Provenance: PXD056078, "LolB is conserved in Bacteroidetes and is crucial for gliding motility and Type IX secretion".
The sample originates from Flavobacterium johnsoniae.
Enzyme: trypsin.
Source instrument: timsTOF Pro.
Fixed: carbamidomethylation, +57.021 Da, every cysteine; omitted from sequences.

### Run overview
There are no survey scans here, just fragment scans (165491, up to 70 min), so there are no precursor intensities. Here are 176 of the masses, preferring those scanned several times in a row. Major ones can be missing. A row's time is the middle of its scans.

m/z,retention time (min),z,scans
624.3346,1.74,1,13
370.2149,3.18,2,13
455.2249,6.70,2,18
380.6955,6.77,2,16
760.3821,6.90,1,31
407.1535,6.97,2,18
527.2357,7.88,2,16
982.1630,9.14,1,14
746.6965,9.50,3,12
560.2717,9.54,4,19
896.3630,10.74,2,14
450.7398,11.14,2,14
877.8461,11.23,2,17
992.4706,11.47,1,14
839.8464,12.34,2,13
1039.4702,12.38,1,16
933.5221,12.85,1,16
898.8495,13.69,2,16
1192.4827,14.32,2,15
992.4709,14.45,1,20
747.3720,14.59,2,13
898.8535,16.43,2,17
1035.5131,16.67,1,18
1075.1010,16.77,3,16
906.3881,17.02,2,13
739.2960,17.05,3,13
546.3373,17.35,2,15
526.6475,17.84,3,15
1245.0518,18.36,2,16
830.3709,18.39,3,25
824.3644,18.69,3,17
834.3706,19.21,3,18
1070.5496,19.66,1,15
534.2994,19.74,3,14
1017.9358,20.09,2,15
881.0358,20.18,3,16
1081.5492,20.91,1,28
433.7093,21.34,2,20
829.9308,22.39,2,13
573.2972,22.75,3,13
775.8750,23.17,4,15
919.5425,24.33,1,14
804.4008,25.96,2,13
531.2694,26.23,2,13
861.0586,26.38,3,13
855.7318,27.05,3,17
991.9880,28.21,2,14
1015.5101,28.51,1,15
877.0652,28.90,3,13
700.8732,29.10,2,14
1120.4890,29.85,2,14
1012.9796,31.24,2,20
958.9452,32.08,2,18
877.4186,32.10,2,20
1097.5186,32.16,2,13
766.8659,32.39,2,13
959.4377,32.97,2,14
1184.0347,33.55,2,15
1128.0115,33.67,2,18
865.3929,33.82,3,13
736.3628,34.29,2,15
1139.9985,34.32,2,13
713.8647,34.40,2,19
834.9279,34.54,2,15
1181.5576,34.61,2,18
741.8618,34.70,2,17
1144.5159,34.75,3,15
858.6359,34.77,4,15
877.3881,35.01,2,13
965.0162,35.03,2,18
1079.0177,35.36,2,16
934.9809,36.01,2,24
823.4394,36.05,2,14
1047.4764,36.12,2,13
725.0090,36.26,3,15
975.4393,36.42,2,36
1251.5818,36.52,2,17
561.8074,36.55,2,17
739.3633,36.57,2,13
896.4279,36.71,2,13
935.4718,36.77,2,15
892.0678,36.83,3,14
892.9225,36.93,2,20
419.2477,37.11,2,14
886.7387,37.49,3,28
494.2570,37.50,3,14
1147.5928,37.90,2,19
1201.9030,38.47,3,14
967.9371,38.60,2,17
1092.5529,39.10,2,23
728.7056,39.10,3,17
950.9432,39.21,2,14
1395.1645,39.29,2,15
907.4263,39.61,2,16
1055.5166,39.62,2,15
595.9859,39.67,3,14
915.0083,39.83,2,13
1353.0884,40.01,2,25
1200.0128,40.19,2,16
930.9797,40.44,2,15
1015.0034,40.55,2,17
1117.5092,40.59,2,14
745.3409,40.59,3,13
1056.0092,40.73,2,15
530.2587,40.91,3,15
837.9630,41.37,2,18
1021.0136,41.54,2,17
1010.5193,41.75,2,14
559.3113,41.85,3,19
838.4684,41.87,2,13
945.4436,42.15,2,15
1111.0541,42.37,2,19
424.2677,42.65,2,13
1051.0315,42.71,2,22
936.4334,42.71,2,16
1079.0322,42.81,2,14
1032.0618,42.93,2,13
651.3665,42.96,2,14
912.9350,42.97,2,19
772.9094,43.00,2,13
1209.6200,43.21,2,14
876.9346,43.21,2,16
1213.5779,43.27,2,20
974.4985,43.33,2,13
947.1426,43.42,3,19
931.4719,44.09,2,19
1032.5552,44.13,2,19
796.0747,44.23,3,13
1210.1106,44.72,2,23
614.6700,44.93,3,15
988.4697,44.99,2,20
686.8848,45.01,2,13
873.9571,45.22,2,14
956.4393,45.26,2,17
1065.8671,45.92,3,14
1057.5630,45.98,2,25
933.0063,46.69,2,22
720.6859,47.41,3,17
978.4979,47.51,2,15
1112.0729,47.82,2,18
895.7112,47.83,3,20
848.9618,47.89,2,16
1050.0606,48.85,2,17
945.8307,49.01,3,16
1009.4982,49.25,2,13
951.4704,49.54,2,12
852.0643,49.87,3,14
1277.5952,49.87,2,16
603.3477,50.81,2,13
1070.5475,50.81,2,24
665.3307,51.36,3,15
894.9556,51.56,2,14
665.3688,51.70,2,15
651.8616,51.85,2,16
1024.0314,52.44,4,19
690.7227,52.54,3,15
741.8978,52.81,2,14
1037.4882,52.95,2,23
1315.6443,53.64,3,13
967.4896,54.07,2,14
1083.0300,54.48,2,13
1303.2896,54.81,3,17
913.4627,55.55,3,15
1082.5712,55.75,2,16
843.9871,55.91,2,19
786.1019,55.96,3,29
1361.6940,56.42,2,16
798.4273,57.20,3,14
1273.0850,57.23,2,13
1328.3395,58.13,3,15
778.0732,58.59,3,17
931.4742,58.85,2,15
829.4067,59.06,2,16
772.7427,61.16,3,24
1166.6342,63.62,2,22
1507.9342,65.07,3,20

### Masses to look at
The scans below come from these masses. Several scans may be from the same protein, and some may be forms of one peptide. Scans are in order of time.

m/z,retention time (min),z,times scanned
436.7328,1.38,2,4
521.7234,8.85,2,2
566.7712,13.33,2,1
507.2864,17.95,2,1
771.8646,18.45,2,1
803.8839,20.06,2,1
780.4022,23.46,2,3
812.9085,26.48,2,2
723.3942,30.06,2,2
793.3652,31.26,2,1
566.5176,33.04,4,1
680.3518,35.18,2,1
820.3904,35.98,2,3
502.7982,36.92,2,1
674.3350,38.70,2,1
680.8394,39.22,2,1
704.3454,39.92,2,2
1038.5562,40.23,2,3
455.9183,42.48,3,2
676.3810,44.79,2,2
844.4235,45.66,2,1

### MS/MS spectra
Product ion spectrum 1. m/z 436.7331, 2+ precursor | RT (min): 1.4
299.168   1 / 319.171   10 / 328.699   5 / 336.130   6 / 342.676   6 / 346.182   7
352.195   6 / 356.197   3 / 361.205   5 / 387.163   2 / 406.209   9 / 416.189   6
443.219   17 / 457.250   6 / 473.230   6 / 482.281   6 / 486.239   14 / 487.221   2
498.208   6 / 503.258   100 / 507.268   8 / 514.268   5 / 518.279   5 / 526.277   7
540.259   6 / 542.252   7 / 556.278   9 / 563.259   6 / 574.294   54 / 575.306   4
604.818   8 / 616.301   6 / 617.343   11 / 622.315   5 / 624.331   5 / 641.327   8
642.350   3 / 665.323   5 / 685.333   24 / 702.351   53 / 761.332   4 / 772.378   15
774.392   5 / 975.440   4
Best hit: VAQAPSGSR (0.99)
Protein: Fibronectin, type III domain protein (Fjoh_0183, A5FNJ9)
Annotated peaks:
299.168   1 "b3" / 319.171   10 "y3" / 328.699   5 "?" / 336.130   6 "?" / 342.676   6 "y7-H2O++" / 346.182   7 "?"
352.195   6 "b4-H2O" / 356.197   3 "?" / 361.205   5 "?" / 387.163   2 "?" / 406.209   9 "y4" / 416.189   6 "?"
443.219   17 "?" / 457.250   6 "?" / 473.230   6 "?" / 482.281   6 "?" / 486.239   14 "y5-NH3" / 487.221   2 "?"
498.208   6 "?" / 503.258   100 "y5" / 507.268   8 "?" / 514.268   5 "?" / 518.279   5 "?" / 526.277   7 "?"
540.259   6 "?" / 542.252   7 "?" / 556.278   9 "y6-H2O" / 563.259   6 "?" / 574.294   54 "y6" / 575.306   4 "?"
604.818   8 "?" / 616.301   6 "?" / 617.343   11 "?" / 622.315   5 "?" / 624.331   5 "?" / 641.327   8 "?"
642.350   3 "?" / 665.323   5 "?" / 685.333   24 "y7-NH3" / 702.351   53 "y7" / 761.332   4 "?" / 772.378   15 "?"
774.392   5 "?" / 975.440   4 "?"

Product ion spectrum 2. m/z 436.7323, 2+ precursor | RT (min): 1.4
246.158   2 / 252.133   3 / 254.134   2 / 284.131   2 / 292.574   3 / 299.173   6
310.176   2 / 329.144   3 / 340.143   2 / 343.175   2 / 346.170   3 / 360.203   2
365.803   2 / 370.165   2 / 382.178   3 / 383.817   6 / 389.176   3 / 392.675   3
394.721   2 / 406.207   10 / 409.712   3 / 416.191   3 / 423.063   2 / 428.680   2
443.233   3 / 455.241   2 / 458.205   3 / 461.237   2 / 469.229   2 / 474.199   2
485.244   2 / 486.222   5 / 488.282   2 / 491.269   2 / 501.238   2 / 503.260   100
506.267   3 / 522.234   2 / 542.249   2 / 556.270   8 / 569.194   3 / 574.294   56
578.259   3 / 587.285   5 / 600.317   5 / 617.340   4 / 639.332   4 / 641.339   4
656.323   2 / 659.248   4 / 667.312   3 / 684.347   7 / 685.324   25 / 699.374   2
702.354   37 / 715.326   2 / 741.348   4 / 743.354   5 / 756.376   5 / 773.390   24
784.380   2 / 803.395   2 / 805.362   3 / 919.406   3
Same precursor as scan 1 and at about the same time. Recurring here: scan 1's b3, y4, y5, y6 and y7.
Best hit: VAQAPSGSR (0.99)
Protein: Fibronectin, type III domain protein (Fjoh_0183, A5FNJ9)
Annotated peaks:
246.158   2 "?" / 252.133   3 "y5++" / 254.134   2 "?" / 284.131   2 "?" / 292.574   3 "?" / 299.173   6 "b3"
310.176   2 "?" / 329.144   3 "PSGS internal" / 340.143   2 "?" / 343.175   2 "?" / 346.170   3 "?" / 360.203   2 "?"
365.803   2 "?" / 370.165   2 "?" / 382.178   3 "?" / 383.817   6 "?" / 389.176   3 "y4-NH3" / 392.675   3 "?"
394.721   2 "?" / 406.207   10 "y4" / 409.712   3 "?" / 416.191   3 "?" / 423.063   2 "?" / 428.680   2 "?"
443.233   3 "?" / 455.241   2 "?" / 458.205   3 "?" / 461.237   2 "?" / 469.229   2 "?" / 474.199   2 "?"
485.244   2 "y5-H2O" / 486.222   5 "?" / 488.282   2 "?" / 491.269   2 "?" / 501.238   2 "?" / 503.260   100 "y5"
506.267   3 "?" / 522.234   2 "?" / 542.249   2 "?" / 556.270   8 "?" / 569.194   3 "?" / 574.294   56 "y6"
578.259   3 "?" / 587.285   5 "?" / 600.317   5 "?" / 617.340   4 "?" / 639.332   4 "?" / 641.339   4 "?"
656.323   2 "?" / 659.248   4 "?" / 667.312   3 "?" / 684.347   7 "y7-H2O" / 685.324   25 "y7-NH3" / 699.374   2 "?"
702.354   37 "y7" / 715.326   2 "?" / 741.348   4 "?" / 743.354   5 "?" / 756.376   5 "y8-NH3" / 773.390   24 "y8"
784.380   2 "?" / 803.395   2 "?" / 805.362   3 "?" / 919.406   3 "?"

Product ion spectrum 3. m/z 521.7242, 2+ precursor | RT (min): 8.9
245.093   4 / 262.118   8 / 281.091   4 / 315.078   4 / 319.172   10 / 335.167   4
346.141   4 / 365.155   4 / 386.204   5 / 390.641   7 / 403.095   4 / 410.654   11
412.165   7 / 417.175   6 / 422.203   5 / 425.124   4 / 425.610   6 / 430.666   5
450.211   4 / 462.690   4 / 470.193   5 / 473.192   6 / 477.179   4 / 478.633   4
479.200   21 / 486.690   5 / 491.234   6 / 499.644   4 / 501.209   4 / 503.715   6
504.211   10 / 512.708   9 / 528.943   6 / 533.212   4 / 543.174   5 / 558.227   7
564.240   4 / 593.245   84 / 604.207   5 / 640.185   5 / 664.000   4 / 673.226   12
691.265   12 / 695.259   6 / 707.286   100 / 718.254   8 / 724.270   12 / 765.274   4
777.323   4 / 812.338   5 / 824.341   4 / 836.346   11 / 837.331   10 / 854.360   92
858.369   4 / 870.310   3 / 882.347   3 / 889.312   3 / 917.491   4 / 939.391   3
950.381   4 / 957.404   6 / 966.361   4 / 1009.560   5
Best hit: STFNNCGSR (0.99)
Protein: Fibronectin, type III domain protein (Fjoh_0183, A5FNJ9)
Annotated peaks:
245.093   4 "?" / 262.118   8 "FN internal" / 281.091   4 "?" / 315.078   4 "?" / 319.172   10 "y3" / 335.167   4 "?"
346.141   4 "?" / 365.155   4 "?" / 386.204   5 "?" / 390.641   7 "?" / 403.095   4 "?" / 410.654   11 "?"
412.165   7 "?" / 417.175   6 "?" / 422.203   5 "?" / 425.124   4 "?" / 425.610   6 "?" / 430.666   5 "?"
450.211   4 "?" / 462.690   4 "?" / 470.193   5 "?" / 473.192   6 "?" / 477.179   4 "?" / 478.633   4 "?"
479.200   21 "y4" / 486.690   5 "?" / 491.234   6 "?" / 499.644   4 "?" / 501.209   4 "?" / 503.715   6 "?"
504.211   10 "?" / 512.708   9 "?" / 528.943   6 "?" / 533.212   4 "?" / 543.174   5 "?" / 558.227   7 "?"
564.240   4 "b5" / 593.245   84 "y5" / 604.207   5 "?" / 640.185   5 "?" / 664.000   4 "?" / 673.226   12 "?"
691.265   12 "?" / 695.259   6 "?" / 707.286   100 "y6" / 718.254   8 "?" / 724.270   12 "b6" / 765.274   4 "?"
777.323   4 "?" / 812.338   5 "?" / 824.341   4 "?" / 836.346   11 "y7-H2O" / 837.331   10 "y7-NH3" / 854.360   92 "y7"
858.369   4 "?" / 870.310   3 "?" / 882.347   3 "?" / 889.312   3 "?" / 917.491   4 "?" / 939.391   3 "?"
950.381   4 "?" / 957.404   6 "?" / 966.361   4 "?" / 1009.560   5 "?"

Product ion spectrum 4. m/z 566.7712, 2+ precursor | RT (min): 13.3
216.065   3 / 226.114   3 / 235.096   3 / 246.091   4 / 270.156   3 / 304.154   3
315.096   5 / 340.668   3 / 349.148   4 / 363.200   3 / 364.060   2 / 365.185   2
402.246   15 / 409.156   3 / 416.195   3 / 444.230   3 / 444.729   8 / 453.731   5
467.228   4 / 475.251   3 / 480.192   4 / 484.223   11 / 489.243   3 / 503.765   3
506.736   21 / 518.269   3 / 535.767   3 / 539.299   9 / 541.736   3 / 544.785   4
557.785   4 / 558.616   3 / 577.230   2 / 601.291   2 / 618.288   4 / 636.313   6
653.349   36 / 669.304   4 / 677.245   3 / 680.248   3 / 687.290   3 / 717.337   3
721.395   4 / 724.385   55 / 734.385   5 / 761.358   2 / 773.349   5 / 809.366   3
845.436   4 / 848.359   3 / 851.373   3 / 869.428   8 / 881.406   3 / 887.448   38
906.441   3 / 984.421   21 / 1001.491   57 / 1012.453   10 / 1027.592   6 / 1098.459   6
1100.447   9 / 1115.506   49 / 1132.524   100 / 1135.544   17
Best hit: MNYANHNLR (0.99)
Protein: PD-(D/E)XK nuclease superfamily protein (Fjoh_3587, A5FDX0)
Annotated peaks:
216.065   3 "?" / 226.114   3 "?" / 235.096   3 "?" / 246.091   4 "b2" / 270.156   3 "y4++" / 304.154   3 "?"
315.096   5 "?" / 340.668   3 "?" / 349.148   4 "NYA internal" / 363.200   3 "?" / 364.060   2 "?" / 365.185   2 "?"
402.246   15 "y3" / 409.156   3 "b3" / 416.195   3 "?" / 444.230   3 "y7++" / 444.729   8 "?" / 453.731   5 "?"
467.228   4 "?" / 475.251   3 "?" / 480.192   4 "b4" / 484.223   11 "?" / 489.243   3 "?" / 503.765   3 "?"
506.736   21 "?" / 518.269   3 "?" / 535.767   3 "?" / 539.299   9 "?" / 541.736   3 "?" / 544.785   4 "?"
557.785   4 "?" / 558.616   3 "?" / 577.230   2 "?" / 601.291   2 "?" / 618.288   4 "?" / 636.313   6 "?"
653.349   36 "y5" / 669.304   4 "?" / 677.245   3 "?" / 680.248   3 "?" / 687.290   3 "?" / 717.337   3 "?"
721.395   4 "?" / 724.385   55 "y6" / 734.385   5 "?" / 761.358   2 "?" / 773.349   5 "?" / 809.366   3 "?"
845.436   4 "?" / 848.359   3 "?" / 851.373   3 "?" / 869.428   8 "?" / 881.406   3 "?" / 887.448   38 "y7"
906.441   3 "?" / 984.421   21 "?" / 1001.491   57 "y8" / 1012.453   10 "?" / 1027.592   6 "?" / 1098.459   6 "?"
1100.447   9 "?" / 1115.506   49 "?" / 1132.524   100 "precursor" / 1135.544   17 "?"

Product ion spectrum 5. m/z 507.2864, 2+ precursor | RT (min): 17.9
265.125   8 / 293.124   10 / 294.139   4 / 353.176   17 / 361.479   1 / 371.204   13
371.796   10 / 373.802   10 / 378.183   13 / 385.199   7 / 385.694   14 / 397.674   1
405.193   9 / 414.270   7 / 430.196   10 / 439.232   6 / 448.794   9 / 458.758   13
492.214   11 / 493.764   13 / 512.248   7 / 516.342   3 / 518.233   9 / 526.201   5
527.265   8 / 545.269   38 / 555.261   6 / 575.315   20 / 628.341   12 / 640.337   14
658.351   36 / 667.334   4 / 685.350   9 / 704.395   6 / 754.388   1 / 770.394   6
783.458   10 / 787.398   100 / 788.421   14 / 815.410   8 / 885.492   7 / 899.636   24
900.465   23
Best hit: ILELSSHSK (0.99)
Protein: Protein CR006 P-loop domain-containing protein (Fjoh_4395, A5FBL3)
Annotated peaks:
265.125   8 "?" / 293.124   10 "?" / 294.139   4 "?" / 353.176   17 "?" / 361.479   1 "?" / 371.204   13 "y3"
371.796   10 "?" / 373.802   10 "?" / 378.183   13 "?" / 385.199   7 "y7-H2O++" / 385.694   14 "y7-NH3++" / 397.674   1 "?"
405.193   9 "?" / 414.270   7 "?" / 430.196   10 "?" / 439.232   6 "?" / 448.794   9 "?" / 458.758   13 "?"
492.214   11 "?" / 493.764   13 "?" / 512.248   7 "?" / 516.342   3 "?" / 518.233   9 "?" / 526.201   5 "?"
527.265   8 "y5-H2O" / 545.269   38 "y5" / 555.261   6 "?" / 575.315   20 "?" / 628.341   12 "?" / 640.337   14 "y6-H2O"
658.351   36 "y6" / 667.334   4 "?" / 685.350   9 "?" / 704.395   6 "?" / 754.388   1 "?" / 770.394   6 "?"
783.458   10 "?" / 787.398   100 "y7" / 788.421   14 "?" / 815.410   8 "?" / 885.492   7 "?" / 899.636   24 "?"
900.465   23 "?"

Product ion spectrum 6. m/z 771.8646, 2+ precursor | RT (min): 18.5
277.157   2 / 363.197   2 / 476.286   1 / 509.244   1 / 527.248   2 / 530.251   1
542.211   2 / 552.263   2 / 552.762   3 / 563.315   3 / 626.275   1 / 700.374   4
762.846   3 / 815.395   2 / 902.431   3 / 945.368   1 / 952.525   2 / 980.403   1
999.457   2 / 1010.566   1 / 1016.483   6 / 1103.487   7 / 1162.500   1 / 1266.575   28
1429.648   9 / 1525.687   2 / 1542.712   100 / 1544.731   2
Best hit: LYYSNSDHSISTR (0.99)
Protein: Cyclic nucleotide-binding protein (Fjoh_3217, A5FEX7)
Annotated peaks:
277.157   2 "b2" / 363.197   2 "y3" / 476.286   1 "y4" / 509.244   1 "b4-H2O" / 527.248   2 "b4" / 530.251   1 "?"
542.211   2 "?" / 552.263   2 "y10++" / 552.762   3 "?" / 563.315   3 "y5" / 626.275   1 "?" / 700.374   4 "y6"
762.846   3 "precursor-H2O++" / 815.395   2 "y7" / 902.431   3 "y8" / 945.368   1 "?" / 952.525   2 "?" / 980.403   1 "b8"
999.457   2 "y9-NH3" / 1010.566   1 "?" / 1016.483   6 "y9" / 1103.487   7 "y10" / 1162.500   1 "b10-H2O" / 1266.575   28 "y11"
1429.648   9 "y12" / 1525.687   2 "?" / 1542.712   100 "precursor" / 1544.731   2 "?"

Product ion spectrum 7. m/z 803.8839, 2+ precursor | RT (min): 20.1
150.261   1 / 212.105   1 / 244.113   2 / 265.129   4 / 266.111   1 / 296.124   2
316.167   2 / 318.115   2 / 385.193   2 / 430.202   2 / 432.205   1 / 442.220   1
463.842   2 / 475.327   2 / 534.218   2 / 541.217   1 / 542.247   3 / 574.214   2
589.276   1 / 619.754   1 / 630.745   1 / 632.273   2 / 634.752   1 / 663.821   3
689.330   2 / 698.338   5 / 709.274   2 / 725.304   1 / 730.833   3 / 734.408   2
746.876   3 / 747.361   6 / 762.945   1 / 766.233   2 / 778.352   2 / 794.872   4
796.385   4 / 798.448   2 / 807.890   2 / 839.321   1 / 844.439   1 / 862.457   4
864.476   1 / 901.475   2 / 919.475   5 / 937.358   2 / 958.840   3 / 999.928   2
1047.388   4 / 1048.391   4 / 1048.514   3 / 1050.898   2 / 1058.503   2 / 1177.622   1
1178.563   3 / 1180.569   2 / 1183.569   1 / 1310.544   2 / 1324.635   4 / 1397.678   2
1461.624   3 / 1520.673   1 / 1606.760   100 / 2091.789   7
Best hit: NPAFEEGEEESKIK (0.99)
Protein: Protein CR006 P-loop domain-containing protein (Fjoh_4395, A5FBL3)
Annotated peaks:
150.261   1 "?" / 212.105   1 "b2" / 244.113   2 "?" / 265.129   4 "b3-H2O" / 266.111   1 "b3-NH3" / 296.124   2 "?"
316.167   2 "?" / 318.115   2 "?" / 385.193   2 "?" / 430.202   2 "b4" / 432.205   1 "?" / 442.220   1 "?"
463.842   2 "?" / 475.327   2 "y4" / 534.218   2 "?" / 541.217   1 "?" / 542.247   3 "?" / 574.214   2 "?"
589.276   1 "y10++" / 619.754   1 "?" / 630.745   1 "?" / 632.273   2 "?" / 634.752   1 "?" / 663.821   3 "?"
689.330   2 "y12-H2O++" / 698.338   5 "y12++" / 709.274   2 "?" / 725.304   1 "?" / 730.833   3 "b13++" / 734.408   2 "?"
746.876   3 "y13++" / 747.361   6 "?" / 762.945   1 "?" / 766.233   2 "?" / 778.352   2 "?" / 794.872   4 "precursor-H2O++"
796.385   4 "?" / 798.448   2 "?" / 807.890   2 "?" / 839.321   1 "?" / 844.439   1 "y7-H2O" / 862.457   4 "y7"
864.476   1 "?" / 901.475   2 "y8-H2O" / 919.475   5 "y8" / 937.358   2 "?" / 958.840   3 "?" / 999.928   2 "?"
1047.388   4 "?" / 1048.391   4 "?" / 1048.514   3 "y9" / 1050.898   2 "?" / 1058.503   2 "?" / 1177.622   1 "?"
1178.563   3 "?" / 1180.569   2 "?" / 1183.569   1 "?" / 1310.544   2 "?" / 1324.635   4 "y11" / 1397.678   2 "?"
1461.624   3 "?" / 1520.673   1 "?" / 1606.760   100 "precursor" / 2091.789   7 "?"

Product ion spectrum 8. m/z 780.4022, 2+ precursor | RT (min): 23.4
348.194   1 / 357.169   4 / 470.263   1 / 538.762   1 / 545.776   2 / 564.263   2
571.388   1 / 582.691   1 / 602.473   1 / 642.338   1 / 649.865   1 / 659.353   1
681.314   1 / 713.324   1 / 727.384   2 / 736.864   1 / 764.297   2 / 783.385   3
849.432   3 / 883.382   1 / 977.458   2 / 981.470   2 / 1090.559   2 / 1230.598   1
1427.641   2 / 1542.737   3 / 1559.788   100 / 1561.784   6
Best hit: NELLLEKDETAER (0.60)
Protein: Cyclic nucleotide-binding protein (Fjoh_3217, A5FEX7), if the peptide is right
Annotated peaks:
348.194   1 "?" / 357.169   4 "?" / 470.263   1 "b4" / 538.762   1 "?" / 545.776   2 "y9++" / 564.263   2 "?"
571.388   1 "?" / 582.691   1 "?" / 602.473   1 "?" / 642.338   1 "?" / 649.865   1 "?" / 659.353   1 "?"
681.314   1 "?" / 713.324   1 "?" / 727.384   2 "?" / 736.864   1 "?" / 764.297   2 "?" / 783.385   3 "?"
849.432   3 "?" / 883.382   1 "?" / 977.458   2 "y8" / 981.470   2 "?" / 1090.559   2 "y9" / 1230.598   1 "?"
1427.641   2 "?" / 1542.737   3 "?" / 1559.788   100 "precursor" / 1561.784   6 "?"

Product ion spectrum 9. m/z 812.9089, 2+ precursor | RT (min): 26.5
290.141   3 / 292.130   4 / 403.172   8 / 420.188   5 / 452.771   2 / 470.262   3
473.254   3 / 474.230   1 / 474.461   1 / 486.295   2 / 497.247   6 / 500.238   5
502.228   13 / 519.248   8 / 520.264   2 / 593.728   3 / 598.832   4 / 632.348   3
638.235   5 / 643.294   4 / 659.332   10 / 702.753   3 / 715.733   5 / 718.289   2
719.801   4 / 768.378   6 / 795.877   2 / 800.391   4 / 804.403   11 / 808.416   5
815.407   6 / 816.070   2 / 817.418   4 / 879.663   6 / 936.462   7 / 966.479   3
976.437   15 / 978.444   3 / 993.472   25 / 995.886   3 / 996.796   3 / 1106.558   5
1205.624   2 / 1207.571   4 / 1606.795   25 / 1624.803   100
Best hit: QYQVIGQFDQKDR (0.99)
Protein: Hydrophobic/amphiphilic exporter-1, HAE1 family/multidrug efflux pump (SAMN05444388_11042, A0A1M5SLD0)
Annotated peaks:
290.141   3 "y2" / 292.130   4 "b2" / 403.172   8 "?" / 420.188   5 "b3" / 452.771   2 "?" / 470.262   3 "?"
473.254   3 "?" / 474.230   1 "?" / 474.461   1 "?" / 486.295   2 "?" / 497.247   6 "y8++" / 500.238   5 "?"
502.228   13 "b4-NH3" / 519.248   8 "b4" / 520.264   2 "?" / 593.728   3 "?" / 598.832   4 "?" / 632.348   3 "b5"
638.235   5 "?" / 643.294   4 "?" / 659.332   10 "b11-H2O++" / 702.753   3 "?" / 715.733   5 "?" / 718.289   2 "?"
719.801   4 "?" / 768.378   6 "?" / 795.877   2 "?" / 800.391   4 "b7-NH3" / 804.403   11 "precursor-NH3++" / 808.416   5 "?"
815.407   6 "?" / 816.070   2 "?" / 817.418   4 "b7" / 879.663   6 "?" / 936.462   7 "y7" / 966.479   3 "?"
976.437   15 "y8-NH3" / 978.444   3 "?" / 993.472   25 "y8" / 995.886   3 "?" / 996.796   3 "?" / 1106.558   5 "y9"
1205.624   2 "y10" / 1207.571   4 "b10" / 1606.795   25 "?" / 1624.803   100 "precursor"

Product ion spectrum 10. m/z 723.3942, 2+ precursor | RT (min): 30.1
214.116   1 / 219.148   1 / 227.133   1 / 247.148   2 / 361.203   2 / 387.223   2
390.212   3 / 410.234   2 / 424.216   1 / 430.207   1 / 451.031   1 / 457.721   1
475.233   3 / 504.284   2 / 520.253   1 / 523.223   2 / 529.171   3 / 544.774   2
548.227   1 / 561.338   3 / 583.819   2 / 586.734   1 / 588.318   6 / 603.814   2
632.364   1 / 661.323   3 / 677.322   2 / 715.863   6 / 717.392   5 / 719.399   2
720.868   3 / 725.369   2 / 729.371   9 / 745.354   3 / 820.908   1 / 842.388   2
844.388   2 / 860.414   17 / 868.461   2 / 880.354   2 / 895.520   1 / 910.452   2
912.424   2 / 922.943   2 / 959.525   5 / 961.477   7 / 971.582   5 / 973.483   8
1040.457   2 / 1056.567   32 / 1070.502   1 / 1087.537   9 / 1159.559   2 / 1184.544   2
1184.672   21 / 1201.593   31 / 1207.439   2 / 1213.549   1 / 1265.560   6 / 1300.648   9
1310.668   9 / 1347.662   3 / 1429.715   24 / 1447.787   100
Best hit: FNKPEINVTIDR (0.90)
Protein: Hydrophobic/amphiphilic exporter-1, HAE1 family/multidrug efflux pump (SAMN05444388_11042, A0A1M5SLD0)
Annotated peaks:
214.116   1 "?" / 219.148   1 "?" / 227.133   1 "?" / 247.148   2 "?" / 361.203   2 "?" / 387.223   2 "?"
390.212   3 "b3" / 410.234   2 "?" / 424.216   1 "?" / 430.207   1 "?" / 451.031   1 "?" / 457.721   1 "?"
475.233   3 "?" / 504.284   2 "y4" / 520.253   1 "?" / 523.223   2 "?" / 529.171   3 "?" / 544.774   2 "?"
548.227   1 "?" / 561.338   3 "?" / 583.819   2 "y10-H2O++" / 586.734   1 "?" / 588.318   6 "?" / 603.814   2 "?"
632.364   1 "?" / 661.323   3 "?" / 677.322   2 "?" / 715.863   6 "?" / 717.392   5 "y6" / 719.399   2 "?"
720.868   3 "?" / 725.369   2 "?" / 729.371   9 "?" / 745.354   3 "?" / 820.908   1 "?" / 842.388   2 "?"
844.388   2 "?" / 860.414   17 "?" / 868.461   2 "?" / 880.354   2 "?" / 895.520   1 "?" / 910.452   2 "?"
912.424   2 "?" / 922.943   2 "?" / 959.525   5 "y8" / 961.477   7 "?" / 971.582   5 "?" / 973.483   8 "?"
1040.457   2 "?" / 1056.567   32 "y9" / 1070.502   1 "?" / 1087.537   9 "?" / 1159.559   2 "?" / 1184.544   2 "?"
1184.672   21 "y10" / 1201.593   31 "?" / 1207.439   2 "?" / 1213.549   1 "?" / 1265.560   6 "?" / 1300.648   9 "?"
1310.668   9 "?" / 1347.662   3 "?" / 1429.715   24 "?" / 1447.787   100 "?"

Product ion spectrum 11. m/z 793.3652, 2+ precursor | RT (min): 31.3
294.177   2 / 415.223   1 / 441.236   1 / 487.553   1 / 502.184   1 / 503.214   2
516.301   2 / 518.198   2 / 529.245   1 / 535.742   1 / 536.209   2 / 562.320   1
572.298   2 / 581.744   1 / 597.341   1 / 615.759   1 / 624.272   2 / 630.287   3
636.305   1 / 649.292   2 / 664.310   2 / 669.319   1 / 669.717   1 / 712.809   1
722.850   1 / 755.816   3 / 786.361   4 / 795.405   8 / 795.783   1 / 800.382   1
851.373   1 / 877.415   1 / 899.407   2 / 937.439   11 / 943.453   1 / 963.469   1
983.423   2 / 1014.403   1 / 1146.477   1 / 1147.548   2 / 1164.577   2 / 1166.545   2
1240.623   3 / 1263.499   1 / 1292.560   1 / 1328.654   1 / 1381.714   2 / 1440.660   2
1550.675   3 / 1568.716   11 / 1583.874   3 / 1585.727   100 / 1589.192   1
Best hit: SGNYNIHNNMFFK (0.99)
Protein: PD-(D/E)XK nuclease superfamily protein (Fjoh_3587, A5FDX0)
Annotated peaks:
294.177   2 "y2" / 415.223   1 "?" / 441.236   1 "?" / 487.553   1 "?" / 502.184   1 "?" / 503.214   2 "?"
516.301   2 "?" / 518.198   2 "b5-H2O" / 529.245   1 "?" / 535.742   1 "?" / 536.209   2 "b5" / 562.320   1 "?"
572.298   2 "y4" / 581.744   1 "?" / 597.341   1 "?" / 615.759   1 "?" / 624.272   2 "?" / 630.287   3 "?"
636.305   1 "?" / 649.292   2 "b6" / 664.310   2 "y10++" / 669.319   1 "y5-NH3" / 669.717   1 "?" / 712.809   1 "?"
722.850   1 "?" / 755.816   3 "?" / 786.361   4 "b7" / 795.405   8 "?" / 795.783   1 "?" / 800.382   1 "y6"
851.373   1 "?" / 877.415   1 "?" / 899.407   2 "?" / 937.439   11 "y7" / 943.453   1 "?" / 963.469   1 "?"
983.423   2 "?" / 1014.403   1 "?" / 1146.477   1 "?" / 1147.548   2 "y9-NH3" / 1164.577   2 "y9" / 1166.545   2 "?"
1240.623   3 "?" / 1263.499   1 "?" / 1292.560   1 "b11" / 1328.654   1 "?" / 1381.714   2 "?" / 1440.660   2 "?"
1550.675   3 "?" / 1568.716   11 "?" / 1583.874   3 "?" / 1585.727   100 "precursor" / 1589.192   1 "?"

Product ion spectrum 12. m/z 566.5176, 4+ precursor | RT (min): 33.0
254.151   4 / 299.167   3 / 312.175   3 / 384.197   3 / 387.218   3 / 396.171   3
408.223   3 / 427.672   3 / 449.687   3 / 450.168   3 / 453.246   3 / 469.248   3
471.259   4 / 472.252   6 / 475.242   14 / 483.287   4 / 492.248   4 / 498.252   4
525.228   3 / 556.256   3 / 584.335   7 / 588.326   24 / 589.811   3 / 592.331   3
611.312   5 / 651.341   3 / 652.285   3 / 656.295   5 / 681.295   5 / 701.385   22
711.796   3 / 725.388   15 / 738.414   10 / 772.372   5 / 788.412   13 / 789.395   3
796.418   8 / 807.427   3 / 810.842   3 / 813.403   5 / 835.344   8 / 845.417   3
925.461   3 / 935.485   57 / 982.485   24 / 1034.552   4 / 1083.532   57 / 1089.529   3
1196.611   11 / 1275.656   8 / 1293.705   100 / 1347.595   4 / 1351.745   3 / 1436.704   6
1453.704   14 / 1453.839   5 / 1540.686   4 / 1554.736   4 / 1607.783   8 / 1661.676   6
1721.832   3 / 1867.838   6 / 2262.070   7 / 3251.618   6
Best hit: none found

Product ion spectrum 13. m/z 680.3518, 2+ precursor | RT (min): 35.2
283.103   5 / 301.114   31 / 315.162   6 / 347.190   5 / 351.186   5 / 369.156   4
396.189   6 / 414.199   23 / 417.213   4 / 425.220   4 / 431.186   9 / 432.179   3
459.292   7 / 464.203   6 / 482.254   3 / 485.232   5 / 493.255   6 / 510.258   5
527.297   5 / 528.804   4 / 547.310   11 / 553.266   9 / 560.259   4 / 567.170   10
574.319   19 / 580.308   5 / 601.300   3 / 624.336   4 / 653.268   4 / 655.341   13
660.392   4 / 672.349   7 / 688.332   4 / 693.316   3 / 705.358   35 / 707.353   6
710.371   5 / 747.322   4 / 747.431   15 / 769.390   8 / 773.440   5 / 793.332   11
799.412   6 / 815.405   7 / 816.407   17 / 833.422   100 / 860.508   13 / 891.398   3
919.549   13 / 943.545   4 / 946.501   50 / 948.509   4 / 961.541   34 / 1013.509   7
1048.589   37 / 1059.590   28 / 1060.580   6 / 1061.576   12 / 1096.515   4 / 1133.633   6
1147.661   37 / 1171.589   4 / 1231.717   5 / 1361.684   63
Best hit: NGELIQMDNVVK (0.99)
Protein: Hydrophobic/amphiphilic exporter-1, HAE1 family/multidrug efflux pump (SAMN05444388_11042, A0A1M5SLD0)
Annotated peaks:
283.103   5 "b3-H2O" / 301.114   31 "b3" / 315.162   6 "?" / 347.190   5 "?" / 351.186   5 "?" / 369.156   4 "?"
396.189   6 "b4-H2O" / 414.199   23 "b4" / 417.213   4 "y7++" / 425.220   4 "?" / 431.186   9 "?" / 432.179   3 "?"
459.292   7 "y4" / 464.203   6 "?" / 482.254   3 "?" / 485.232   5 "?" / 493.255   6 "?" / 510.258   5 "b5-NH3"
527.297   5 "?" / 528.804   4 "?" / 547.310   11 "?" / 553.266   9 "?" / 560.259   4 "?" / 567.170   10 "?"
574.319   19 "y5" / 580.308   5 "?" / 601.300   3 "?" / 624.336   4 "?" / 653.268   4 "?" / 655.341   13 "b6"
660.392   4 "?" / 672.349   7 "?" / 688.332   4 "y6-NH3" / 693.316   3 "?" / 705.358   35 "y6" / 707.353   6 "?"
710.371   5 "?" / 747.322   4 "?" / 747.431   15 "?" / 769.390   8 "?" / 773.440   5 "?" / 793.332   11 "?"
799.412   6 "?" / 815.405   7 "y7-H2O" / 816.407   17 "?" / 833.422   100 "y7" / 860.508   13 "?" / 891.398   3 "?"
919.549   13 "?" / 943.545   4 "?" / 946.501   50 "y8" / 948.509   4 "?" / 961.541   34 "?" / 1013.509   7 "?"
1048.589   37 "?" / 1059.590   28 "y9" / 1060.580   6 "?" / 1061.576   12 "?" / 1096.515   4 "b10-H2O" / 1133.633   6 "?"
1147.661   37 "?" / 1171.589   4 "?" / 1231.717   5 "?" / 1361.684   63 "?"

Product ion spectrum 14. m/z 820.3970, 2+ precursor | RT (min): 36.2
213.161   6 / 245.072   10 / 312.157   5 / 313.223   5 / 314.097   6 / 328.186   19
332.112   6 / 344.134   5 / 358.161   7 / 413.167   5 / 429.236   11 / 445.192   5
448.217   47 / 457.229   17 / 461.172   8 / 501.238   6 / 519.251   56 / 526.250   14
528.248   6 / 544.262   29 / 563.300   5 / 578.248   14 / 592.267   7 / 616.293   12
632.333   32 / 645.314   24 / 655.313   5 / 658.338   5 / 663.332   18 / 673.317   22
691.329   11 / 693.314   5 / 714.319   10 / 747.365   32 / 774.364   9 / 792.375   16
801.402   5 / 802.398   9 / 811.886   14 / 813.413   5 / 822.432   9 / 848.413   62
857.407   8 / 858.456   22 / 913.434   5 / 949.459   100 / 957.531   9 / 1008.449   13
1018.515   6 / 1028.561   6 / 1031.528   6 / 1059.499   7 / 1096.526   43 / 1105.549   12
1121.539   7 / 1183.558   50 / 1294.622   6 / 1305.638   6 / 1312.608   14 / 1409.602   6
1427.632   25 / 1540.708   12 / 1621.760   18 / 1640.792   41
Best hit: VLDESFTTDLAGESR (0.99)
Protein: Hydrophobic/amphiphilic exporter-1, HAE1 family/multidrug efflux pump (SAMN05444388_11042, A0A1M5SLD0)
Annotated peaks:
213.161   6 "b2" / 245.072   10 "?" / 312.157   5 "?" / 313.223   5 "?" / 314.097   6 "?" / 328.186   19 "b3"
332.112   6 "?" / 344.134   5 "?" / 358.161   7 "LDE internal" / 413.167   5 "?" / 429.236   11 "a4" / 445.192   5 "LDES internal"
448.217   47 "y4" / 457.229   17 "b4" / 461.172   8 "?" / 501.238   6 "y5-H2O" / 519.251   56 "y5" / 526.250   14 "b5-H2O"
528.248   6 "?" / 544.262   29 "b5" / 563.300   5 "?" / 578.248   14 "?" / 592.267   7 "?" / 616.293   12 "?"
632.333   32 "y6" / 645.314   24 "?" / 655.313   5 "?" / 658.338   5 "?" / 663.332   18 "a6" / 673.317   22 "b6-H2O"
691.329   11 "b6" / 693.314   5 "?" / 714.319   10 "y13++" / 747.365   32 "y7" / 774.364   9 "b7-H2O" / 792.375   16 "b7"
801.402   5 "?" / 802.398   9 "?" / 811.886   14 "precursor-NH3++" / 813.413   5 "?" / 822.432   9 "?" / 848.413   62 "y8"
857.407   8 "?" / 858.456   22 "?" / 913.434   5 "?" / 949.459   100 "y9" / 957.531   9 "?" / 1008.449   13 "b9"
1018.515   6 "?" / 1028.561   6 "?" / 1031.528   6 "?" / 1059.499   7 "?" / 1096.526   43 "y10" / 1105.549   12 "?"
1121.539   7 "b10" / 1183.558   50 "y11" / 1294.622   6 "?" / 1305.638   6 "?" / 1312.608   14 "y12" / 1409.602   6 "y13-H2O"
1427.632   25 "y13" / 1540.708   12 "y14" / 1621.760   18 "?" / 1640.792   41 "?"

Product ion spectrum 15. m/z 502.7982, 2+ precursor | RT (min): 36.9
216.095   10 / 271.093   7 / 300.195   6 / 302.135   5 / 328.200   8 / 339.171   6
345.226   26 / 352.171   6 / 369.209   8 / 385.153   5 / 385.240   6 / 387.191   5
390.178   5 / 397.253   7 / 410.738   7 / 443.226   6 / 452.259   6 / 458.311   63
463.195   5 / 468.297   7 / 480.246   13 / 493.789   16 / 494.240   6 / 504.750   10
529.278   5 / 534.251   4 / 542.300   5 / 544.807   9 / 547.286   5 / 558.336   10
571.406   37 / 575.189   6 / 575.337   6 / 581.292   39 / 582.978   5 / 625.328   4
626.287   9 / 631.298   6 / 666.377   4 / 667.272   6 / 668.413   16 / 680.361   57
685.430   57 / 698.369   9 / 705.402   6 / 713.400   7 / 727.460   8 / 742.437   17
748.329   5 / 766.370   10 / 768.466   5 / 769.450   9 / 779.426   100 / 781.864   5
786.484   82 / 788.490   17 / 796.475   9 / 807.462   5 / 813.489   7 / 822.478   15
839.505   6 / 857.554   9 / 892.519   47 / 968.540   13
Best hit: FATNILAVR (0.98)
Protein: Fibronectin, type III domain protein (Fjoh_0183, A5FNJ9)
Annotated peaks:
216.095   10 "?" / 271.093   7 "?" / 300.195   6 "?" / 302.135   5 "?" / 328.200   8 "y3-NH3" / 339.171   6 "?"
345.226   26 "y3" / 352.171   6 "?" / 369.209   8 "?" / 385.153   5 "?" / 385.240   6 "?" / 387.191   5 "?"
390.178   5 "?" / 397.253   7 "?" / 410.738   7 "?" / 443.226   6 "?" / 452.259   6 "?" / 458.311   63 "y4"
463.195   5 "?" / 468.297   7 "?" / 480.246   13 "?" / 493.789   16 "precursor-H2O++" / 494.240   6 "?" / 504.750   10 "?"
529.278   5 "b5-H2O" / 534.251   4 "?" / 542.300   5 "?" / 544.807   9 "?" / 547.286   5 "b5" / 558.336   10 "?"
571.406   37 "?" / 575.189   6 "?" / 575.337   6 "?" / 581.292   39 "?" / 582.978   5 "?" / 625.328   4 "?"
626.287   9 "?" / 631.298   6 "?" / 666.377   4 "?" / 667.272   6 "?" / 668.413   16 "y6-NH3" / 680.361   57 "?"
685.430   57 "y6" / 698.369   9 "?" / 705.402   6 "?" / 713.400   7 "b7-H2O" / 727.460   8 "?" / 742.437   17 "?"
748.329   5 "?" / 766.370   10 "?" / 768.466   5 "y7-H2O" / 769.450   9 "y7-NH3" / 779.426   100 "?" / 781.864   5 "?"
786.484   82 "y7" / 788.490   17 "?" / 796.475   9 "?" / 807.462   5 "?" / 813.489   7 "?" / 822.478   15 "?"
839.505   6 "y8-H2O" / 857.554   9 "?" / 892.519   47 "?" / 968.540   13 "?"
Apparently also in the isolation window: IIVVTFGEK (2+), giving 480.246 y4; 581.292 y5; 680.361 y6; 779.426 y7; 892.519 y8

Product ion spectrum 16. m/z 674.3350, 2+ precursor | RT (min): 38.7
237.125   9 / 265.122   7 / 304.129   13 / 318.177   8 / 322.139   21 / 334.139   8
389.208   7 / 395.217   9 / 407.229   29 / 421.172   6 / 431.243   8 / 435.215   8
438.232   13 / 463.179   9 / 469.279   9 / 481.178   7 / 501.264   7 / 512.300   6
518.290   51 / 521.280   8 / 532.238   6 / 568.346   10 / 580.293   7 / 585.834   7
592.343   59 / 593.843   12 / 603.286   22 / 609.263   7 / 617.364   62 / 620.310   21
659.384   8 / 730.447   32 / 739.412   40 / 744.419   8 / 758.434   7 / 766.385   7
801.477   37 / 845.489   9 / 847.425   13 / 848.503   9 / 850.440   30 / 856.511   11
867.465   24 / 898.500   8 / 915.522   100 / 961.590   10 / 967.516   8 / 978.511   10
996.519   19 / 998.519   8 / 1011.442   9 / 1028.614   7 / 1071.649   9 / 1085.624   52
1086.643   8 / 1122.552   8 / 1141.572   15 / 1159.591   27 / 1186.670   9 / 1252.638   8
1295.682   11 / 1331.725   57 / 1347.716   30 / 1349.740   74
Best hit: STYEQFGFQLK (0.99)
Protein: PD-(D/E)XK nuclease superfamily protein (Fjoh_3587, A5FDX0)
Annotated peaks:
237.125   9 "?" / 265.122   7 "?" / 304.129   13 "?" / 318.177   8 "?" / 322.139   21 "?" / 334.139   8 "b3-H2O"
389.208   7 "?" / 395.217   9 "?" / 407.229   29 "?" / 421.172   6 "YEQ internal" / 431.243   8 "?" / 435.215   8 "?"
438.232   13 "?" / 463.179   9 "b4-H2O" / 469.279   9 "?" / 481.178   7 "?" / 501.264   7 "?" / 512.300   6 "?"
518.290   51 "y4-NH3" / 521.280   8 "?" / 532.238   6 "?" / 568.346   10 "?" / 580.293   7 "y9++" / 585.834   7 "?"
592.343   59 "y5" / 593.843   12 "?" / 603.286   22 "?" / 609.263   7 "b5" / 617.364   62 "?" / 620.310   21 "?"
659.384   8 "?" / 730.447   32 "?" / 739.412   40 "y6" / 744.419   8 "?" / 758.434   7 "?" / 766.385   7 "?"
801.477   37 "?" / 845.489   9 "?" / 847.425   13 "?" / 848.503   9 "?" / 850.440   30 "y7-NH3" / 856.511   11 "?"
867.465   24 "y7" / 898.500   8 "?" / 915.522   100 "?" / 961.590   10 "?" / 967.516   8 "?" / 978.511   10 "y8-H2O"
996.519   19 "y8" / 998.519   8 "?" / 1011.442   9 "?" / 1028.614   7 "?" / 1071.649   9 "?" / 1085.624   52 "?"
1086.643   8 "?" / 1122.552   8 "?" / 1141.572   15 "y9-H2O" / 1159.591   27 "y9" / 1186.670   9 "?" / 1252.638   8 "?"
1295.682   11 "?" / 1331.725   57 "?" / 1347.716   30 "?" / 1349.740   74 "?"

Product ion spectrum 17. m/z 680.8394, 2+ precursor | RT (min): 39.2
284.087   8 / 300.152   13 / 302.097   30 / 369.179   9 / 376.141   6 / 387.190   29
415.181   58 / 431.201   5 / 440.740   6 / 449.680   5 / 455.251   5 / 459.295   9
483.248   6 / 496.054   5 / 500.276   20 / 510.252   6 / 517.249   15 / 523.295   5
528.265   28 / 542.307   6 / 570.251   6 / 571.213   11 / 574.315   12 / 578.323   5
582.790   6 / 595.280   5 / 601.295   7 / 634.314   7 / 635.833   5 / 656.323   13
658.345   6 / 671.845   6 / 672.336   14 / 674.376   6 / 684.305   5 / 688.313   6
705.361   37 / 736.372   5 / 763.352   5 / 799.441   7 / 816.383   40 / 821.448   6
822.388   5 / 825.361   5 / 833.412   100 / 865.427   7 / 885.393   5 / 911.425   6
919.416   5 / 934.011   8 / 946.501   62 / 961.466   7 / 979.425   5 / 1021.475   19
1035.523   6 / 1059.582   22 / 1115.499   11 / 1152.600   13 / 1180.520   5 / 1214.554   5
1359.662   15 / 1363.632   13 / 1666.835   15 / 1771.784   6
Against scan 13, the neutral mass is about 0.98 Da heavier. The peaks in common include that scan's y4, y5, y6, y7, y8 and y9. Moved by the same mass: that scan's b3 to 302.097, b4 to 415.181, b6 to 656.323.
Best hit: N(+0.98)GELIQMDNVVK (0.98)
Protein: Hydrophobic/amphiphilic exporter-1, HAE1 family/multidrug efflux pump (SAMN05444388_11042, A0A1M5SLD0)
Annotated peaks:
284.087   8 "b3-H2O" / 300.152   13 "GEL internal" / 302.097   30 "b3" / 369.179   9 "?" / 376.141   6 "?" / 387.190   29 "?"
415.181   58 "b4" / 431.201   5 "?" / 440.740   6 "?" / 449.680   5 "?" / 455.251   5 "?" / 459.295   9 "y4"
483.248   6 "?" / 496.054   5 "?" / 500.276   20 "?" / 510.252   6 "b5-H2O" / 517.249   15 "?" / 523.295   5 "?"
528.265   28 "b5" / 542.307   6 "?" / 570.251   6 "?" / 571.213   11 "?" / 574.315   12 "y5" / 578.323   5 "?"
582.790   6 "?" / 595.280   5 "?" / 601.295   7 "?" / 634.314   7 "?" / 635.833   5 "?" / 656.323   13 "b6"
658.345   6 "?" / 671.845   6 "?" / 672.336   14 "?" / 674.376   6 "?" / 684.305   5 "?" / 688.313   6 "?"
705.361   37 "y6" / 736.372   5 "?" / 763.352   5 "?" / 799.441   7 "?" / 816.383   40 "y7-NH3" / 821.448   6 "?"
822.388   5 "?" / 825.361   5 "?" / 833.412   100 "y7" / 865.427   7 "?" / 885.393   5 "?" / 911.425   6 "?"
919.416   5 "?" / 934.011   8 "?" / 946.501   62 "y8" / 961.466   7 "?" / 979.425   5 "?" / 1021.475   19 "?"
1035.523   6 "?" / 1059.582   22 "y9" / 1115.499   11 "b10" / 1152.600   13 "?" / 1180.520   5 "?" / 1214.554   5 "?"
1359.662   15 "?" / 1363.632   13 "?" / 1666.835   15 "?" / 1771.784   6 "?"

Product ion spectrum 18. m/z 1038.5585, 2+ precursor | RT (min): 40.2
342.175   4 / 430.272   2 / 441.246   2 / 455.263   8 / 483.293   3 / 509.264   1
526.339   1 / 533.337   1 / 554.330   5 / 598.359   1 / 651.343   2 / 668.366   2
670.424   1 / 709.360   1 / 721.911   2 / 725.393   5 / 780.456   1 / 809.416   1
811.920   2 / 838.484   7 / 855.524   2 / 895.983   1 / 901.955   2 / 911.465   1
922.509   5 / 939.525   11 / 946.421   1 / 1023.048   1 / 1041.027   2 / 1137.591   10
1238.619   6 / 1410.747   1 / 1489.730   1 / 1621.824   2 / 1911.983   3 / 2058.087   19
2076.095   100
Best hit: AAGAAIVNGLTPETNYTATLK (0.90)
Protein: Fibronectin, type III domain protein (Fjoh_0183, A5FNJ9)
Annotated peaks:
342.175   4 "b5" / 430.272   2 "?" / 441.246   2 "?" / 455.263   8 "b6" / 483.293   3 "?" / 509.264   1 "?"
526.339   1 "?" / 533.337   1 "y5" / 554.330   5 "b7" / 598.359   1 "?" / 651.343   2 "b8-NH3" / 668.366   2 "b8"
670.424   1 "?" / 709.360   1 "?" / 721.911   2 "?" / 725.393   5 "b9" / 780.456   1 "?" / 809.416   1 "?"
811.920   2 "?" / 838.484   7 "b10" / 855.524   2 "?" / 895.983   1 "?" / 901.955   2 "?" / 911.465   1 "?"
922.509   5 "b11-NH3" / 939.525   11 "b11" / 946.421   1 "?" / 1023.048   1 "?" / 1041.027   2 "?" / 1137.591   10 "y10"
1238.619   6 "y11" / 1410.747   1 "?" / 1489.730   1 "?" / 1621.824   2 "y15" / 1911.983   3 "b20-H2O" / 2058.087   19 "?"
2076.095   100 "precursor"

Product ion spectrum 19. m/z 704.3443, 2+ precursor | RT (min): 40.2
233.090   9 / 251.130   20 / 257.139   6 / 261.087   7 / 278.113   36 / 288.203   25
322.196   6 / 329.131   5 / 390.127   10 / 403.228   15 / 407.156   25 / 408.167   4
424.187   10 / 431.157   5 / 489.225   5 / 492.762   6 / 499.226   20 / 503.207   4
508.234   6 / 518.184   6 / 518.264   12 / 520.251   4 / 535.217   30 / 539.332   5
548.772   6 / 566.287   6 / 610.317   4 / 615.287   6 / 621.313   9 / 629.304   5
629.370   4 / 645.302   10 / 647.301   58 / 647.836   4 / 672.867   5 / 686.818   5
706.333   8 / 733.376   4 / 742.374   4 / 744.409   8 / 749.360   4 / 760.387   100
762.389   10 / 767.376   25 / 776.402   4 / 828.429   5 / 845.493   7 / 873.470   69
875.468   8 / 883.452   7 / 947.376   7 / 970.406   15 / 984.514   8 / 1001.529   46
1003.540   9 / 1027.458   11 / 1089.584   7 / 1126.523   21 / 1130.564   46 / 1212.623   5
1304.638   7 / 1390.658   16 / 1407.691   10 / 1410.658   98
Best hit: NYEQILEDDLR (0.99)
Protein: PD-(D/E)XK nuclease superfamily protein (Fjoh_3587, A5FDX0)
Annotated peaks:
233.090   9 "?" / 251.130   20 "?" / 257.139   6 "?" / 261.087   7 "b2-NH3" / 278.113   36 "b2" / 288.203   25 "y2"
322.196   6 "?" / 329.131   5 "?" / 390.127   10 "b3-NH3" / 403.228   15 "y3" / 407.156   25 "b3" / 408.167   4 "?"
424.187   10 "?" / 431.157   5 "?" / 489.225   5 "?" / 492.762   6 "y8-NH3++" / 499.226   20 "?" / 503.207   4 "?"
508.234   6 "?" / 518.184   6 "b4-NH3" / 518.264   12 "y4" / 520.251   4 "?" / 535.217   30 "b4" / 539.332   5 "?"
548.772   6 "?" / 566.287   6 "?" / 610.317   4 "?" / 615.287   6 "?" / 621.313   9 "?" / 629.304   5 "?"
629.370   4 "?" / 645.302   10 "?" / 647.301   58 "y5" / 647.836   4 "?" / 672.867   5 "?" / 686.818   5 "?"
706.333   8 "?" / 733.376   4 "?" / 742.374   4 "y6-H2O" / 744.409   8 "?" / 749.360   4 "?" / 760.387   100 "y6"
762.389   10 "?" / 767.376   25 "?" / 776.402   4 "?" / 828.429   5 "?" / 845.493   7 "?" / 873.470   69 "y7"
875.468   8 "?" / 883.452   7 "?" / 947.376   7 "?" / 970.406   15 "?" / 984.514   8 "y8-NH3" / 1001.529   46 "y8"
1003.540   9 "?" / 1027.458   11 "?" / 1089.584   7 "?" / 1126.523   21 "?" / 1130.564   46 "y9" / 1212.623   5 "?"
1304.638   7 "?" / 1390.658   16 "?" / 1407.691   10 "?" / 1410.658   98 "?"

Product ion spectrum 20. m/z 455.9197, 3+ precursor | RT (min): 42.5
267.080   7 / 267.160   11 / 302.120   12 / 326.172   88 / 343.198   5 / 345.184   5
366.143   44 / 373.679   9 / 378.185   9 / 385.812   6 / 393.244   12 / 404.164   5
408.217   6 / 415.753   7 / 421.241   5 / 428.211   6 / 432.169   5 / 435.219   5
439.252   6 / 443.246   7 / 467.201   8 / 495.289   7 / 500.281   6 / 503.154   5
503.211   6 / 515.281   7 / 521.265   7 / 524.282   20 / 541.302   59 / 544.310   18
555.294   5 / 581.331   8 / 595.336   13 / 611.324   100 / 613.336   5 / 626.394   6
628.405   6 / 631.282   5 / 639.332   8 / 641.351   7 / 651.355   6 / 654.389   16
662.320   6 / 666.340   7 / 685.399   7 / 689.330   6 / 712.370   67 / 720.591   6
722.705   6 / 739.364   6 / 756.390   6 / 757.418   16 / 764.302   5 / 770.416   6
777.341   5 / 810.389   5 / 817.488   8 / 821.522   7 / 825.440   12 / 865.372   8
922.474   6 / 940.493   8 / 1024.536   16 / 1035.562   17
Best hit: SKPLDLTSMFVK (0.99)
Protein: Hydrophobic/amphiphilic exporter-1, HAE1 family/multidrug efflux pump (SAMN05444388_11042, A0A1M5SLD0)
Annotated peaks:
267.080   7 "?" / 267.160   11 "?" / 302.120   12 "?" / 326.172   88 "PLD internal" / 343.198   5 "?" / 345.184   5 "?"
366.143   44 "?" / 373.679   9 "?" / 378.185   9 "MFV internal" / 385.812   6 "?" / 393.244   12 "y3" / 404.164   5 "?"
408.217   6 "?" / 415.753   7 "?" / 421.241   5 "?" / 428.211   6 "?" / 432.169   5 "?" / 435.219   5 "?"
439.252   6 "?" / 443.246   7 "?" / 467.201   8 "?" / 495.289   7 "?" / 500.281   6 "?" / 503.154   5 "?"
503.211   6 "?" / 515.281   7 "?" / 521.265   7 "?" / 524.282   20 "y4" / 541.302   59 "b5" / 544.310   18 "?"
555.294   5 "?" / 581.331   8 "?" / 595.336   13 "?" / 611.324   100 "y5" / 613.336   5 "?" / 626.394   6 "?"
628.405   6 "?" / 631.282   5 "?" / 639.332   8 "?" / 641.351   7 "?" / 651.355   6 "?" / 654.389   16 "b6"
662.320   6 "?" / 666.340   7 "?" / 685.399   7 "?" / 689.330   6 "?" / 712.370   67 "y6" / 720.591   6 "?"
722.705   6 "?" / 739.364   6 "?" / 756.390   6 "?" / 757.418   16 "?" / 764.302   5 "?" / 770.416   6 "?"
777.341   5 "?" / 810.389   5 "?" / 817.488   8 "?" / 821.522   7 "?" / 825.440   12 "y7" / 865.372   8 "?"
922.474   6 "y8-H2O" / 940.493   8 "y8" / 1024.536   16 "?" / 1035.562   17 "y9-H2O"

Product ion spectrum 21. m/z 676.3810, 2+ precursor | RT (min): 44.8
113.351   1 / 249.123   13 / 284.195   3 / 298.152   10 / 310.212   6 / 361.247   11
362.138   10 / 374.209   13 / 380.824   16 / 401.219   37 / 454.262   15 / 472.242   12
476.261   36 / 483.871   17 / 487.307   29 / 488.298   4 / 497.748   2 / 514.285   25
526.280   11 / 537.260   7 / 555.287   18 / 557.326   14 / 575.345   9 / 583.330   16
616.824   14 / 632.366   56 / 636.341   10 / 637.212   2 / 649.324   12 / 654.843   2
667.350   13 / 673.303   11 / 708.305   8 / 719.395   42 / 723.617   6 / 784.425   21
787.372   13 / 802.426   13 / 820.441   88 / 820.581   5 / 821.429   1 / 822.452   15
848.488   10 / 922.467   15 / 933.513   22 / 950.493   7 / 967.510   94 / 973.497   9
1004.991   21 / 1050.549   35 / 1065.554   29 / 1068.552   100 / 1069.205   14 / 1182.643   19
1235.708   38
Best hit: GILTFTSGVDLTK (0.99)
Protein: Fibronectin, type III domain protein (Fjoh_0183, A5FNJ9)
Annotated peaks:
113.351   1 "?" / 249.123   13 "TF internal" / 284.195   3 "b3" / 298.152   10 "?" / 310.212   6 "?" / 361.247   11 "y3"
362.138   10 "?" / 374.209   13 "?" / 380.824   16 "?" / 401.219   37 "?" / 454.262   15 "?" / 472.242   12 "?"
476.261   36 "?" / 483.871   17 "?" / 487.307   29 "?" / 488.298   4 "?" / 497.748   2 "?" / 514.285   25 "?"
526.280   11 "?" / 537.260   7 "?" / 555.287   18 "?" / 557.326   14 "y5-H2O" / 575.345   9 "y5" / 583.330   16 "?"
616.824   14 "?" / 632.366   56 "y6" / 636.341   10 "?" / 637.212   2 "?" / 649.324   12 "?" / 654.843   2 "?"
667.350   13 "?" / 673.303   11 "?" / 708.305   8 "?" / 719.395   42 "y7" / 723.617   6 "?" / 784.425   21 "?"
787.372   13 "?" / 802.426   13 "y8-H2O" / 820.441   88 "y8" / 820.581   5 "?" / 821.429   1 "?" / 822.452   15 "?"
848.488   10 "?" / 922.467   15 "?" / 933.513   22 "?" / 950.493   7 "y9-NH3" / 967.510   94 "y9" / 973.497   9 "b10-H2O"
1004.991   21 "?" / 1050.549   35 "y10-H2O" / 1065.554   29 "?" / 1068.552   100 "y10" / 1069.205   14 "?" / 1182.643   19 "?"
1235.708   38 "?"

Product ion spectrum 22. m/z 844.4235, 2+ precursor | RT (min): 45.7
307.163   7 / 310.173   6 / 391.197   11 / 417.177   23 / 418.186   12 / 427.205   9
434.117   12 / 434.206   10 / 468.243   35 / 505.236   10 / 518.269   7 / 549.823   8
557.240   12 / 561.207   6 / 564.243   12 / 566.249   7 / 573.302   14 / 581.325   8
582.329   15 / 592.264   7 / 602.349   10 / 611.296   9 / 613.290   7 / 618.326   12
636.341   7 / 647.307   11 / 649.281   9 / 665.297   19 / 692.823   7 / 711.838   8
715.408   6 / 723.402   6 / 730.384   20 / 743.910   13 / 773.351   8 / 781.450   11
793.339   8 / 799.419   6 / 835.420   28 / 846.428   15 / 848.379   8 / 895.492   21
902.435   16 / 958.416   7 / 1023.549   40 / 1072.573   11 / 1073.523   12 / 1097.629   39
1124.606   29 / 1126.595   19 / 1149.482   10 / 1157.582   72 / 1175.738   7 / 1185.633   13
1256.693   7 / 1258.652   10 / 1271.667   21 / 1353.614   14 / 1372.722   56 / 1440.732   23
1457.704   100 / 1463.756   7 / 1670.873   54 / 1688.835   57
Best hit: TEWFTQNSILSAYK (0.99)
Protein: PD-(D/E)XK nuclease superfamily protein (Fjoh_3587, A5FDX0)
Annotated peaks:
307.163   7 "?" / 310.173   6 "y2" / 391.197   11 "?" / 417.177   23 "b3" / 418.186   12 "?" / 427.205   9 "?"
434.117   12 "?" / 434.206   10 "?" / 468.243   35 "y4" / 505.236   10 "?" / 518.269   7 "?" / 549.823   8 "?"
557.240   12 "?" / 561.207   6 "?" / 564.243   12 "b4" / 566.249   7 "?" / 573.302   14 "?" / 581.325   8 "y5"
582.329   15 "?" / 592.264   7 "?" / 602.349   10 "?" / 611.296   9 "?" / 613.290   7 "?" / 618.326   12 "?"
636.341   7 "y11++" / 647.307   11 "?" / 649.281   9 "?" / 665.297   19 "b5" / 692.823   7 "?" / 711.838   8 "?"
715.408   6 "?" / 723.402   6 "?" / 730.384   20 "?" / 743.910   13 "?" / 773.351   8 "?" / 781.450   11 "y7"
793.339   8 "b6" / 799.419   6 "?" / 835.420   28 "precursor-H2O++" / 846.428   15 "?" / 848.379   8 "?" / 895.492   21 "y8"
902.435   16 "?" / 958.416   7 "?" / 1023.549   40 "y9" / 1072.573   11 "?" / 1073.523   12 "?" / 1097.629   39 "?"
1124.606   29 "y10" / 1126.595   19 "?" / 1149.482   10 "?" / 1157.582   72 "?" / 1175.738   7 "?" / 1185.633   13 "?"
1256.693   7 "?" / 1258.652   10 "?" / 1271.667   21 "y11" / 1353.614   14 "?" / 1372.722   56 "?" / 1440.732   23 "y12-NH3"
1457.704   100 "?" / 1463.756   7 "?" / 1670.873   54 "?" / 1688.835   57 "?"

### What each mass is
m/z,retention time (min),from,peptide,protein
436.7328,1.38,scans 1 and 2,VAQAPSGSR,"Fibronectin, type III domain protein (A5FNJ9)"
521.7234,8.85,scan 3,STFNNCGSR,"Fibronectin, type III domain protein (A5FNJ9)"
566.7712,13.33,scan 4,MNYANHNLR,PD-(D/E)XK nuclease superfamily protein (A5FDX0)
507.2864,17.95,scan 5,ILELSSHSK,Protein CR006 P-loop domain-containing protein (A5FBL3)
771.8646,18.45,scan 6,LYYSNSDHSISTR,Cyclic nucleotide-binding protein (A5FEX7)
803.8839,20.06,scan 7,NPAFEEGEEESKIK,Protein CR006 P-loop domain-containing protein (A5FBL3)
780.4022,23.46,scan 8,NELLLEKDETAER (uncertain),"Cyclic nucleotide-binding protein (A5FEX7), if the peptide is right"
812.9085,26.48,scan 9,QYQVIGQFDQKDR,"Hydrophobic/amphiphilic exporter-1, HAE1 family/multidrug efflux pump (A0A1M5SLD0)"
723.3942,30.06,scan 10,FNKPEINVTIDR,"Hydrophobic/amphiphilic exporter-1, HAE1 family/multidrug efflux pump (A0A1M5SLD0)"
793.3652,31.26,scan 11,SGNYNIHNNMFFK,PD-(D/E)XK nuclease superfamily protein (A5FDX0)
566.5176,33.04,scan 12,unknown,-
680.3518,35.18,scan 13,NGELIQMDNVVK,"Hydrophobic/amphiphilic exporter-1, HAE1 family/multidrug efflux pump (A0A1M5SLD0)"
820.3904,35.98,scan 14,VLDESFTTDLAGESR,"Hydrophobic/amphiphilic exporter-1, HAE1 family/multidrug efflux pump (A0A1M5SLD0)"
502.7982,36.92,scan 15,FATNILAVR,"Fibronectin, type III domain protein (A5FNJ9)"
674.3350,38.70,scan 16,STYEQFGFQLK,PD-(D/E)XK nuclease superfamily protein (A5FDX0)
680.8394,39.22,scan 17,N(+0.98)GELIQMDNVVK,"Hydrophobic/amphiphilic exporter-1, HAE1 family/multidrug efflux pump (A0A1M5SLD0)"
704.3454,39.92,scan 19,NYEQILEDDLR,PD-(D/E)XK nuclease superfamily protein (A5FDX0)
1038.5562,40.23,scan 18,AAGAAIVNGLTPETNYTATLK,"Fibronectin, type III domain protein (A5FNJ9)"
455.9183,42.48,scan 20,SKPLDLTSMFVK,"Hydrophobic/amphiphilic exporter-1, HAE1 family/multidrug efflux pump (A0A1M5SLD0)"
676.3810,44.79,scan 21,GILTFTSGVDLTK,"Fibronectin, type III domain protein (A5FNJ9)"
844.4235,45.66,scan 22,TEWFTQNSILSAYK,PD-(D/E)XK nuclease superfamily protein (A5FDX0)

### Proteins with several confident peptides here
- Scans 1, 2, 3, 15, 18 and 21: 5 peptides of Fibronectin, type III domain protein (Fjoh_0183, A5FNJ9). These scans cover residues 181-201, 208-220, 234-242, 384-392 and 434-442 of its 522 residues.
- Scans 4, 11, 16, 19 and 22: 5 peptides of PD-(D/E)XK nuclease superfamily protein (Fjoh_3587, A5FDX0). These scans cover residues 1-9, 22-32, 97-109, 153-166 and 171-181 of its 318 residues.
- Scans 5 and 7: 2 peptides of Protein CR006 P-loop domain-containing protein (Fjoh_4395, A5FBL3). These scans cover residues 47-60 and 357-365 of its 410 residues.
- Scans 9, 10, 13, 14, 17 and 20: 5 peptides of Hydrophobic/amphiphilic exporter-1, HAE1 family/multidrug efflux pump (SAMN05444388_11042, A0A1M5SLD0). These scans cover residues 703-714, 749-773, 776-787 and 832-846 of its 1032 residues.